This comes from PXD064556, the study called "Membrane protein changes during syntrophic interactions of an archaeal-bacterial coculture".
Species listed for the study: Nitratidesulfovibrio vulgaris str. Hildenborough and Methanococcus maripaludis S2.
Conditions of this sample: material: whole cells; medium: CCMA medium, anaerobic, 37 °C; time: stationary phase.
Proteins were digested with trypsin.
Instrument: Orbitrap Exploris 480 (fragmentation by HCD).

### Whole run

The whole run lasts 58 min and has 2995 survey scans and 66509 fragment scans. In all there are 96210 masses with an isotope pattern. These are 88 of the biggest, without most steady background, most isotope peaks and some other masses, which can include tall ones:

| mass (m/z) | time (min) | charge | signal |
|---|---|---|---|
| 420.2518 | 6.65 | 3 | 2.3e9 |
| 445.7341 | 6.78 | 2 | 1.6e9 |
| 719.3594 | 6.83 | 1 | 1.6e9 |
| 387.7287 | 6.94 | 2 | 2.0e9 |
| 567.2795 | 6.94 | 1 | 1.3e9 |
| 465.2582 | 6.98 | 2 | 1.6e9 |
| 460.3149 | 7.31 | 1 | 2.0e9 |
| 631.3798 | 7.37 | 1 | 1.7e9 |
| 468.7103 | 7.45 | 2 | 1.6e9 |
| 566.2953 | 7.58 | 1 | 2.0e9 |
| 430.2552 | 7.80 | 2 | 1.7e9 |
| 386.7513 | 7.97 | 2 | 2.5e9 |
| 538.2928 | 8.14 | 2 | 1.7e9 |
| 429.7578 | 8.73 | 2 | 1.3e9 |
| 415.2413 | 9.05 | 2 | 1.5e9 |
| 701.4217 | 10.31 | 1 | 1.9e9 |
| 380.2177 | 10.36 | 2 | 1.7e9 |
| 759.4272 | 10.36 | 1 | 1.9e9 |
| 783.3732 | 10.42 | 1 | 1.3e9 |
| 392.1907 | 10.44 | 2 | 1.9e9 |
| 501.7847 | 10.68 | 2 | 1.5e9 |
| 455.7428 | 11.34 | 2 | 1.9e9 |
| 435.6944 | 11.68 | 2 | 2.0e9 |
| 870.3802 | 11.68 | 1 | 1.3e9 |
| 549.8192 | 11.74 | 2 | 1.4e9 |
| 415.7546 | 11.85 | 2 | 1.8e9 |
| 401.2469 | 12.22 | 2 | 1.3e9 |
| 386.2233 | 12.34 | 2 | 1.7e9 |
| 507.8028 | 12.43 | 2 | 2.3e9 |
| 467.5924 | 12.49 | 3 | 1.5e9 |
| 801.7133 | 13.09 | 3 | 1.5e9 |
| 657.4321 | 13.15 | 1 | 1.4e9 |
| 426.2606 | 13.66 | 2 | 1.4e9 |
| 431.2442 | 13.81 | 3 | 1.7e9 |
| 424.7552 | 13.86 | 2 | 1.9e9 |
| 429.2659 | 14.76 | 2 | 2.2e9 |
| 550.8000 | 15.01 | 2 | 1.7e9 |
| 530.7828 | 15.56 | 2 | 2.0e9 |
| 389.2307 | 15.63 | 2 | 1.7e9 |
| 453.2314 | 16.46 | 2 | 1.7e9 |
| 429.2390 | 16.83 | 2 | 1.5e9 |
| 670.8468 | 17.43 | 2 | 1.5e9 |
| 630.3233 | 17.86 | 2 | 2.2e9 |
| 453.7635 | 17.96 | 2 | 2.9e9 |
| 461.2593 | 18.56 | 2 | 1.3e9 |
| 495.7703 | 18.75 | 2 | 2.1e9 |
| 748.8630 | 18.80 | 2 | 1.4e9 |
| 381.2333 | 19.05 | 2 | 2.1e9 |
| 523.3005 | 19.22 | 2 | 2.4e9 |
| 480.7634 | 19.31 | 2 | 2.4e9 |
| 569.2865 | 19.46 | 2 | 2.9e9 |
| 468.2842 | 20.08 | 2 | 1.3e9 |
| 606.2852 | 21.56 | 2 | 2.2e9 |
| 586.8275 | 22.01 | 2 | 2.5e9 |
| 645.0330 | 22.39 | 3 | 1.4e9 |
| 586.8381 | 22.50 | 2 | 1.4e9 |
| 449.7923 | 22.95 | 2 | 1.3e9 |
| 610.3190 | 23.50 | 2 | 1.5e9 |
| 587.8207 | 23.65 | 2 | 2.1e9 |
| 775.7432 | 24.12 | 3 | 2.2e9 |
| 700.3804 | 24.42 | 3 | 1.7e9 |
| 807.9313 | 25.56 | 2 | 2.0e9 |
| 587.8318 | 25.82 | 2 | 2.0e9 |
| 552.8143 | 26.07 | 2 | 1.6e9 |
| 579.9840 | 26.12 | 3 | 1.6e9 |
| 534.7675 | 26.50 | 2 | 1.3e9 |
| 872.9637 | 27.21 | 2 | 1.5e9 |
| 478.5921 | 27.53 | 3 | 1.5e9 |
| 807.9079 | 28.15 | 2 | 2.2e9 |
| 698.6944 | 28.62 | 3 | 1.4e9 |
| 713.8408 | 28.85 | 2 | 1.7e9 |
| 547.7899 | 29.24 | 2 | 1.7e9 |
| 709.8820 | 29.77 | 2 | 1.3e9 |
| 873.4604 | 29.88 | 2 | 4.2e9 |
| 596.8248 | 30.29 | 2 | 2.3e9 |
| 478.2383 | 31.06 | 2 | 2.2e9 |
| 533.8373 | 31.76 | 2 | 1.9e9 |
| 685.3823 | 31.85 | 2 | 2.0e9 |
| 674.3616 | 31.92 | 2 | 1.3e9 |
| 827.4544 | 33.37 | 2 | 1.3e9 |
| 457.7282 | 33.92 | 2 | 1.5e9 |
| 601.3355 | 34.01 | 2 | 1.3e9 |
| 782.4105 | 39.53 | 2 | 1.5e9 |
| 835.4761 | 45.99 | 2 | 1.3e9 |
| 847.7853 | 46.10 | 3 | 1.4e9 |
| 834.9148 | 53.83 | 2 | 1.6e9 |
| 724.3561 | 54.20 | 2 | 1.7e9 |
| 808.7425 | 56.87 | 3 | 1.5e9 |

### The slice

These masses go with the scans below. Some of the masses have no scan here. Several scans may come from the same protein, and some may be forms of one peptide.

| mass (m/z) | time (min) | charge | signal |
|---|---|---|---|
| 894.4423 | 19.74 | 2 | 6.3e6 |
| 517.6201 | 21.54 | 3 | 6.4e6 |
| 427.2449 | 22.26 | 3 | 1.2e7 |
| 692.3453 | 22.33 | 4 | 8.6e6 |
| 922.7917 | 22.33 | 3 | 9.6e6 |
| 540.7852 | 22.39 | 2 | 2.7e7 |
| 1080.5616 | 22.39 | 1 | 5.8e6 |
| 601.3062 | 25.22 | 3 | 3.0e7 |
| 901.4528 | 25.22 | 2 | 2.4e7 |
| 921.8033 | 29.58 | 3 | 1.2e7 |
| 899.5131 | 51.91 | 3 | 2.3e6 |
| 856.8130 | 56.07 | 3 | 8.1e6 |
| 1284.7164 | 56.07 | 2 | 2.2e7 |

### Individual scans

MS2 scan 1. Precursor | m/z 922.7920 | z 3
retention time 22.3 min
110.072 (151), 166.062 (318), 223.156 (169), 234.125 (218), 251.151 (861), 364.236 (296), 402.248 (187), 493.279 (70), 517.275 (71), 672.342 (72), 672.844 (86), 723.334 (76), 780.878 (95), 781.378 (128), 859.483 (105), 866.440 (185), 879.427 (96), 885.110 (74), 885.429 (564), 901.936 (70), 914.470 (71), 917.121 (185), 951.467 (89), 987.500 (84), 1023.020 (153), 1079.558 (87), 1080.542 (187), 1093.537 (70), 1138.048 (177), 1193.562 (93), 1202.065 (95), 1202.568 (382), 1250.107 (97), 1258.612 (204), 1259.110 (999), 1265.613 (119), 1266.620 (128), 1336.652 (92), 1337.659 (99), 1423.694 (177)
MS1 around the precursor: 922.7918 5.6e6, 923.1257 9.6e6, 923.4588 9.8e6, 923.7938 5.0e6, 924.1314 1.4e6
Leading candidate: IHLEDDAGKNIHSAGENVSYVDLNR
Confidence: 0.99
Marked peaks: 251.151 b2 | 885.429 y16-H2O^2+ | 364.236 b3 | 1258.612 y23^2+ | 402.248 y3 | 917.121 parent-NH3^3+ | 866.440 y7 | 1423.694 y13 | 223.156 a2 | 110.072 immonium H | 1266.620 y11 isotope | 781.378 y14^2+ isotope | 1265.613 y11 | 1337.659 y12 isotope | 1250.107 y23-NH3^2+ | 780.878 y14^2+ | 1202.065 y22^2+ | 1193.562 y22-NH3^2+ | 1336.652 y12 | 1079.558 y9 | 672.844 b12^2+ isotope | 723.334 b6 | 672.342 b12^2+ | 517.275 y4 | 493.279 b4 | 1093.537 b10

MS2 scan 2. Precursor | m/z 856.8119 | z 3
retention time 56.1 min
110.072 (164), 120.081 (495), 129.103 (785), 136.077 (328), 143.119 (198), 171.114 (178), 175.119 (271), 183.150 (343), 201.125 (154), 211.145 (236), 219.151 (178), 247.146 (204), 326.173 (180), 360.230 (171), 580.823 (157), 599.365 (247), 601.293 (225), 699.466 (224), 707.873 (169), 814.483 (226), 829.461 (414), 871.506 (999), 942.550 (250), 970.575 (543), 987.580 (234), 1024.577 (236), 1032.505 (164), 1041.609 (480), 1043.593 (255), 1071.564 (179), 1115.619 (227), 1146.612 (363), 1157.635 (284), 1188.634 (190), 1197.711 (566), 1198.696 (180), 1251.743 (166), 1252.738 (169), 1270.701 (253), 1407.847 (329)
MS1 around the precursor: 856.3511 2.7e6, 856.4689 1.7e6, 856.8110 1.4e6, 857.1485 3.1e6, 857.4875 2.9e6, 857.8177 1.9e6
Leading candidate: FVLLDEPFAGIDPLAVGDIQGLIR
Confidence: 0.90
Marked peaks: 871.506 y8 | 970.575 y9 | 120.081 immonium F | 1041.609 y10 | 175.119 y1 | 1024.577 y10-NH3 | 814.483 y7 | 247.146 b2 | 326.173 int(IDP) | 1071.564 b10-H2O | 219.151 a2 | 360.230 b3 | 1252.738 y12 isotope | 1251.743 y12

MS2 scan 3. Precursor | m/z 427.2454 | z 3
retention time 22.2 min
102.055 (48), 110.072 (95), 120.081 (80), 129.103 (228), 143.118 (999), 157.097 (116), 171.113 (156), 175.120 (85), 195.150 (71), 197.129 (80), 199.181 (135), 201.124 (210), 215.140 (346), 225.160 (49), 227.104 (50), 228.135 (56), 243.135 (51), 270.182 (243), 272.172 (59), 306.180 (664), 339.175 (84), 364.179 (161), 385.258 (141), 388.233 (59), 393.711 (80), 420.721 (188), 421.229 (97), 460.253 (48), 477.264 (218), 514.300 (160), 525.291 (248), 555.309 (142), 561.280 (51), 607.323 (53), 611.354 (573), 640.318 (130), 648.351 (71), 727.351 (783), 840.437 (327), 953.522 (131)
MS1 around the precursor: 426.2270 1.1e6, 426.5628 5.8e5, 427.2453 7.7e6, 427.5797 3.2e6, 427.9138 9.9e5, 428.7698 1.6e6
Leading candidate: GIGVLISDHNVR
Confidence: 0.99
Marked peaks: 143.118 a2 | 727.351 y6 | 840.437 y7 | 525.291 y4 | 270.182 int(IGV) | 129.103 int(GV-CO) | 477.264 y8^2+ | 201.124 int(IS) | 420.721 y7^2+ | 364.179 y6^2+ | 171.113 b2 | 555.309 y10^2+ | 953.522 y8 | 640.318 y5 | 157.097 int(GV) | 110.072 immonium H | 175.120 y1 | 388.233 y3 | 228.135 b3

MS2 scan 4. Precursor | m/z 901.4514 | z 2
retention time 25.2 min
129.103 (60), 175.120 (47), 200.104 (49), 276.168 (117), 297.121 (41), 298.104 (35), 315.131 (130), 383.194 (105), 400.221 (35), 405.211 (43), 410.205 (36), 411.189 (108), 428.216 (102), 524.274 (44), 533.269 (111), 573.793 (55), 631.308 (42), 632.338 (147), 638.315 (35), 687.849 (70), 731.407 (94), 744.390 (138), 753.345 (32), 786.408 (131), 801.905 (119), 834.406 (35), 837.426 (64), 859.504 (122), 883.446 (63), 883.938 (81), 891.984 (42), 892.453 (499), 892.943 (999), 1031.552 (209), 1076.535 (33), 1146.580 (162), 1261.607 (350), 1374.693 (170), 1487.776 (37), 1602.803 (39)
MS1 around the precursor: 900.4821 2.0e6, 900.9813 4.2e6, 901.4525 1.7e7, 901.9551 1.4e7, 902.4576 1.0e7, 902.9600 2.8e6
Leading candidate: QADLLDDGDKVVQETR
Confidence: 0.99
Marked peaks: 892.943 parent-NH3^2+ | 892.453 parent-H2O^2+ | 1261.607 y11 | 1031.552 y9 | 1374.693 y12 | 1146.580 y10 | 632.338 y5 | 744.390 y13^2+ | 315.131 b3 | 859.504 y7 | 801.905 y14^2+ | 276.168 y2 | 533.269 y4 | 411.189 b4-NH3 | 428.216 b4 | 731.407 y6 | 687.849 y12^2+ | 837.426 y15^2+ | 573.793 y10^2+ | 200.104 b2 | 175.120 y1 | 524.274 b5-NH3 | 405.211 y3 | 631.308 y11^2+ | 297.121 b3-H2O | 1602.803 y14 | 1487.776 y13 | 410.205 b4-H2O | 638.315 b6-H2O | 298.104 b3-NH3 | 400.221 a4 | 753.345 b7-H2O

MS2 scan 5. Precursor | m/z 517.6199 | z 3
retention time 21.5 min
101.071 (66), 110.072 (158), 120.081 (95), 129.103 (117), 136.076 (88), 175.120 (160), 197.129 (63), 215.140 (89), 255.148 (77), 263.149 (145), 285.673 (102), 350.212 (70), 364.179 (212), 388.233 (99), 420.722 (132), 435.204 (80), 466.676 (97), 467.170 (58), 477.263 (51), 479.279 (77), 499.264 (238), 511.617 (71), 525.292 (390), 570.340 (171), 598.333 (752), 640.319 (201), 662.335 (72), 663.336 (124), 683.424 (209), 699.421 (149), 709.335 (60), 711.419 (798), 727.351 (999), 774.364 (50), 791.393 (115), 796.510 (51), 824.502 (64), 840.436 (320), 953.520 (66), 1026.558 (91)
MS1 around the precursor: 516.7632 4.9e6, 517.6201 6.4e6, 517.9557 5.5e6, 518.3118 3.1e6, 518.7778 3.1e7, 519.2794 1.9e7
Relative to scan 3, this peptide measures about 271.12 Da heavier. Shared peaks include that scan's y4, y5, y6, y6^2+, y7, y7^2+, y8 and y8^2+. Shifted by that mass: scan 3's b3 to 499.264 (b5 here).
Leading candidate: DRGIGVLISDHNVR
Confidence: 0.99
Marked peaks: 727.351 y6 | 711.419 b7 | 598.333 b6 | 525.292 y4 | 840.436 y7 | 499.264 b5 | 364.179 y6^2+ | 683.424 a7 | 640.319 y5 | 570.340 a6 | 175.120 y1 | 110.072 immonium H | 263.149 y4^2+ | 420.722 y7^2+ | 388.233 y3 | 1026.558 b10 | 479.279 y13^3+ | 511.617 parent-H2O^3+ | 953.520 y8 | 824.502 b8 | 709.335 y6-H2O | 477.263 y8^2+ | 796.510 a8

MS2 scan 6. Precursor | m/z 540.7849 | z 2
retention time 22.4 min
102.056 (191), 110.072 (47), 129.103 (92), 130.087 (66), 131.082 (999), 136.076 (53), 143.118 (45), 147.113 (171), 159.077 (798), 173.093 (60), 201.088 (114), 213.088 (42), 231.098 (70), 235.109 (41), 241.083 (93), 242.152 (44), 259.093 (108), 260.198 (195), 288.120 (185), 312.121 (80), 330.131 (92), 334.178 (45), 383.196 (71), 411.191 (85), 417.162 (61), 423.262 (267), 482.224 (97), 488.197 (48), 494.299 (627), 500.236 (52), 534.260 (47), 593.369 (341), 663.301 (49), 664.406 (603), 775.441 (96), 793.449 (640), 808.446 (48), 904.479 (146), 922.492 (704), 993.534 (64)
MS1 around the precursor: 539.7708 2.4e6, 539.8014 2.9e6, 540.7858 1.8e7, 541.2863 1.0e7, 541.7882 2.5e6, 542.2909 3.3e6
Leading candidate: SAEEAVAYLK
Confidence: 0.99
Marked peaks: 131.082 a2 | 159.077 b2 | 922.492 y8 | 793.449 y7 | 494.299 y4 | 664.406 y6 | 593.369 y5 | 423.262 y3 | 260.198 y2 | 102.056 immonium E | 288.120 b3 | 147.113 y1 | 904.479 y8-H2O | 201.088 int(AE) | 259.093 int(EE) | 775.441 y7-H2O | 241.083 int(EE-H2O) | 330.131 int(AEE) | 129.103 y1-H2O | 312.121 int(AEE-H2O) | 231.098 int(EE-CO) | 130.087 y1-NH3 | 993.534 y9 | 417.162 b4 | 173.093 int(AE-CO) | 136.076 immonium Y | 488.197 b5 | 334.178 int(VAY) | 242.152 int(AVA) | 235.109 int(AY)

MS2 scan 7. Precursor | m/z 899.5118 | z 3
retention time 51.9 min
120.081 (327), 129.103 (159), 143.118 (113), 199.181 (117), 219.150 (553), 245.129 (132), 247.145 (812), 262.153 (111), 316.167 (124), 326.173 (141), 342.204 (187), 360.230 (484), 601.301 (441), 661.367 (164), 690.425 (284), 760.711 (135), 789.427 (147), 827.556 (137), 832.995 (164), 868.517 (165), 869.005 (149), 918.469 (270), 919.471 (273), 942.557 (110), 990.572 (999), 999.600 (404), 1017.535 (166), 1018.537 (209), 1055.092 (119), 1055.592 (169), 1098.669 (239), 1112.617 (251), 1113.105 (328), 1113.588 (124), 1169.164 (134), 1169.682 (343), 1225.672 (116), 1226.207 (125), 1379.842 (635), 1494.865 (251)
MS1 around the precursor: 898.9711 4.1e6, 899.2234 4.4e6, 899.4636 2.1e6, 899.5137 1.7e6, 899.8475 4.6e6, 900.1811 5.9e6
Compared with scan 2, the neutral mass is about 128.10 Da heavier. Recurring here: scan 2's b2 and b3. Moved by the same mass: scan 2's y8 to 999.600 (y9 here), y9 to 1098.669 (y10 here), y12 to 1379.842 (y13 here).
Leading candidate: FVLLDEPFAGIDPLAVGDIQGLIRK
Confidence: 0.99
Marked peaks: 990.572 y19^2+ | 247.145 b2 | 1379.842 y13 | 219.150 a2 | 360.230 b3 | 601.301 int(PFAGID) | 999.600 y9 | 120.081 immonium F | 690.425 y13^2+ | 1112.617 y21^2+ | 1494.865 y14 | 1098.669 y10 | 342.204 int(LLD) | 1055.592 y20^2+ isotope | 868.517 y17^2+ | 832.995 y16^2+ | 129.103 y1-H2O | 326.173 int(IDP) | 827.556 y7 | 1169.164 y22^2+ | 245.129 int(PF) | 316.167 int(PFA) | 1055.092 y20^2+ | 1225.672 y23^2+
Probable co-eluting peptide: IAPLDLDAVDTLGLSGHDIAAMTNGLVEQSQALSR/4 at m/z 898.72, with 262.153 y2 | 661.367 y6 | 789.427 y7 | 918.469 y8 | 1017.535 y9

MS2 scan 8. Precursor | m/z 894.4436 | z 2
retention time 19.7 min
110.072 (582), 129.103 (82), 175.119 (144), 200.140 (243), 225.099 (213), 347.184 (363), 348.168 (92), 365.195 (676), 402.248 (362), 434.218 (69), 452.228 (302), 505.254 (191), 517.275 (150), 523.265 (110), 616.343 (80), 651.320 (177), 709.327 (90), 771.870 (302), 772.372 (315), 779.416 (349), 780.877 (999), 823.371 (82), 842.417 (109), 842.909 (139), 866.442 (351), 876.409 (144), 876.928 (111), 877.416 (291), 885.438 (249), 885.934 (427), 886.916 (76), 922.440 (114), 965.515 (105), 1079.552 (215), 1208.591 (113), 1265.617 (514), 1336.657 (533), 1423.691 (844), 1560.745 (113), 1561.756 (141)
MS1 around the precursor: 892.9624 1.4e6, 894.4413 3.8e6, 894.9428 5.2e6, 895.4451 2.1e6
Compared with scan 1, this peptide measures about 978.48 Da lighter. Shared peaks include that scan's y3, y4, y7, y9, y11, y12, y13 and y14^2+.
Leading candidate: NIHSAGENVSYVDLNR
Confidence: 0.99
Marked peaks: 780.877 y14^2+ | 1423.691 y13 | 365.195 b3 | 110.072 immonium H | 1336.657 y12 | 1265.617 y11 | 885.934 parent-NH3^2+ | 347.184 b3-H2O | 402.248 y3 | 866.442 y7 | 779.416 y6 | 772.372 y14-NH3^2+ | 771.870 y14-H2O^2+ | 452.228 b4 | 885.438 parent-H2O^2+ | 200.140 a2 | 1079.552 y9 | 225.099 int(HS) | 505.254 b5-H2O | 517.275 y4 | 175.119 y1 | 1561.756 y14 isotope | 922.440 b9 | 1208.591 y10 | 1560.745 y14 | 523.265 b5 | 965.515 y8 | 348.168 b3-NH3 | 709.327 b7 | 823.371 b8 | 616.343 y5 | 434.218 b4-H2O

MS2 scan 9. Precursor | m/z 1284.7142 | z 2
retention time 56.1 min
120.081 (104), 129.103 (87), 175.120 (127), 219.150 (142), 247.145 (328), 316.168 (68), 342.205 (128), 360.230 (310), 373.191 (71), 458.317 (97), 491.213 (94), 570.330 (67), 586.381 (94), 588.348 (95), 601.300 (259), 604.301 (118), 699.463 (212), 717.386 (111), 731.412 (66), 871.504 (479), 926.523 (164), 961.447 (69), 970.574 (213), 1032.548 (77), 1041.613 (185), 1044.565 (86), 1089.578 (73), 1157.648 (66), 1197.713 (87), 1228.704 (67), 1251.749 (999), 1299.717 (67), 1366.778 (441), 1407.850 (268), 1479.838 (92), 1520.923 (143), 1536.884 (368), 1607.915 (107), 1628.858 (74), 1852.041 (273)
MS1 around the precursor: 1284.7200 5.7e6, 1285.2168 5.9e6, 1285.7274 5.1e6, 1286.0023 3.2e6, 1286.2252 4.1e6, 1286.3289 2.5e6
Same neutral mass as scan 2, at another charge and at about the same time. Recurring here: scan 2's b2, b3, y1, y8, y9, y10 and y12.
Leading candidate: FVLLDEPFAGIDPLAVGDIQGLIR
Confidence: 0.99
Marked peaks: 1251.749 y12 | 871.504 y8 | 1366.778 y13 | 1536.884 y15 | 247.145 b2 | 360.230 b3 | 1852.041 y18 | 601.300 int(PFAGID) | 970.574 y9 | 1041.613 y10 | 926.523 y18^2+ | 219.150 a2 | 342.205 int(LLD) | 175.120 y1 | 717.386 b6 | 1607.915 y16 | 120.081 immonium F | 588.348 b5 | 1032.548 b9 | 1089.578 b10 | 373.191 int(PFAG) | 316.168 int(PFA) | 570.330 b5-H2O

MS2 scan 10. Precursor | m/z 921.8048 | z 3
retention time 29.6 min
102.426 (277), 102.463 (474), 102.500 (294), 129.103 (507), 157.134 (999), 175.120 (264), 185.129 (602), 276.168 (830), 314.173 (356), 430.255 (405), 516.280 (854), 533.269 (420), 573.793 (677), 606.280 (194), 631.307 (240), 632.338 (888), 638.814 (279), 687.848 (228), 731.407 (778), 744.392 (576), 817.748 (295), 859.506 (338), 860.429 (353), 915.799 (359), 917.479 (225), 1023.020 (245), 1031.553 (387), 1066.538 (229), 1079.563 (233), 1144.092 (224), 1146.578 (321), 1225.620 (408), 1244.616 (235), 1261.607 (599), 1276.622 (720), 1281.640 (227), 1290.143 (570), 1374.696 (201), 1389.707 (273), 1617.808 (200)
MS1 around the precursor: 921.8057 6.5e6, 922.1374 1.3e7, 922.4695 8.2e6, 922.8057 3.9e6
Relative to scan 4, this peptide measures about 961.50 Da heavier. The peaks in common include scan 4's y9, y10, y10^2+, y11, y11^2+, y12, y12^2+ and y13^2+. Shifted by that mass: that scan's b3 to 1276.622 (b11 here), b4 to 1389.707 (b12 here).
Leading candidate: AIEYEISRQADLLDDGDKVVQETR
Confidence: 0.99
Marked peaks: 157.134 a2 | 632.338 y5 | 516.280 y9^2+ | 276.168 y2 | 731.407 y6 | 1276.622 b11 | 573.793 y10^2+ | 185.129 b2 | 1261.607 y11 | 744.392 y13^2+ | 1290.143 y22^2+ | 533.269 y4 | 1225.620 y21^2+ | 430.255 y7^2+ | 1031.553 y9 | 915.799 parent-H2O^3+ | 314.173 b3 | 860.429 y22^3+ | 859.506 y7 | 1146.578 y10 | 638.814 b11^2+ | 1389.707 b12 | 175.120 y1 | 1023.020 y18^2+ | 631.307 y11^2+ | 1244.616 b22^2+ | 1079.563 y19^2+ | 1066.538 b19^2+ | 687.848 y12^2+ | 1144.092 y20^2+ | 1374.696 y12 | 1617.808 b14 | 606.280 b5

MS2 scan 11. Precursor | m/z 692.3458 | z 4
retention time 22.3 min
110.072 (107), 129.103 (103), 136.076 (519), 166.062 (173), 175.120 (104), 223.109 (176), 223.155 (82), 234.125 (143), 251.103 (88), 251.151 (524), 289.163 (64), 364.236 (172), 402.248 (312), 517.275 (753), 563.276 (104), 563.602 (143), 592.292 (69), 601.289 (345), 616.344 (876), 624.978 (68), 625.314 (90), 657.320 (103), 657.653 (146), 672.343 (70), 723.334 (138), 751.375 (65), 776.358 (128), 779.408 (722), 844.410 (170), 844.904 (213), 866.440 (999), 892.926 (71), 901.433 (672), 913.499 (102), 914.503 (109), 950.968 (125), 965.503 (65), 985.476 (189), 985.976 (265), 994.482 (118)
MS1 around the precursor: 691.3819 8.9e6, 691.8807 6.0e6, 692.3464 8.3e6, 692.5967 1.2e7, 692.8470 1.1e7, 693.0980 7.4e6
Same neutral mass as scan 1, in a different charge state and at about the same time. Shared peaks include that scan's b2, b3, b6, b12^2+, y3, y4 and y7.
Leading candidate: IHLEDDAGKNIHSAGENVSYVDLNR
Confidence: 0.99
Marked peaks: 866.440 y7 | 616.344 y5 | 517.275 y4 | 779.408 y6 | 901.433 b17^2+ | 251.151 b2 | 136.076 immonium Y | 601.289 b17^3+ | 402.248 y3 | 985.976 b19-NH3^2+ | 985.476 b19-H2O^2+ | 223.109 int(SY-CO) | 364.236 b3 | 844.410 b16^2+ | 723.334 b6 | 776.358 b7-H2O | 950.968 b18^2+ | 994.482 b19^2+ | 110.072 immonium H | 175.120 y1 | 563.276 b16^3+ | 251.103 int(SY) | 223.155 a2 | 892.926 b17-NH3^2+ | 672.343 b12^2+ | 751.375 b14^2+ | 965.503 y8 | 289.163 y2

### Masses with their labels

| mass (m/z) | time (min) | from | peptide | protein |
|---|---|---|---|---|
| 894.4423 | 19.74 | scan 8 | NIHSAGENVSYVDLNR | gatB |
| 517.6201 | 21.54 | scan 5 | DRGIGVLISDHNVR | ABC transporter, ATP-binding protein (Q72BK8) |
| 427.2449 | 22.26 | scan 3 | GIGVLISDHNVR | ABC transporter, ATP-binding protein (Q72BK8) |
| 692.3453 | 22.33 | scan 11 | IHLEDDAGKNIHSAGENVSYVDLNR | gatB |
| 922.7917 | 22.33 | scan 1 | IHLEDDAGKNIHSAGENVSYVDLNR | gatB |
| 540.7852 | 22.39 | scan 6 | SAEEAVAYLK | gatB |
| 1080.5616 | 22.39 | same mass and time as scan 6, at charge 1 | SAEEAVAYLK | gatB |
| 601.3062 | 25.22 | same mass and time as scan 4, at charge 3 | QADLLDDGDKVVQETR | gatB |
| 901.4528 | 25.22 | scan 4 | QADLLDDGDKVVQETR | gatB |
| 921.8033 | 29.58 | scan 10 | AIEYEISRQADLLDDGDKVVQETR | gatB |
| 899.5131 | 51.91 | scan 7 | FVLLDEPFAGIDPLAVGDIQGLIRK | ABC transporter, ATP-binding protein (Q72BK8) |
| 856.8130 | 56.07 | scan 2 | FVLLDEPFAGIDPLAVGDIQGLIR | ABC transporter, ATP-binding protein (Q72BK8) |
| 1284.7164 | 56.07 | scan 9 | FVLLDEPFAGIDPLAVGDIQGLIR | ABC transporter, ATP-binding protein (Q72BK8) |

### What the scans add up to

- Scans 1, 4, 6, 8, 10 and 11: 5 peptides of Aspartyl/glutamyl-tRNA(Asn/Gln) amidotransferase subunit B (gatB, Q72AV5, Nitratidesulfovibrio vulgaris). These scans cover residues 122-146, 162-171 and 226-249 of its 476 residues.
- Scans 2, 3, 5, 7 and 9: 4 peptides of ABC transporter, ATP-binding protein (DVU_1627, Q72BK8, Nitratidesulfovibrio vulgaris). These scans cover residues 158-182 and 185-198 of its 241 residues.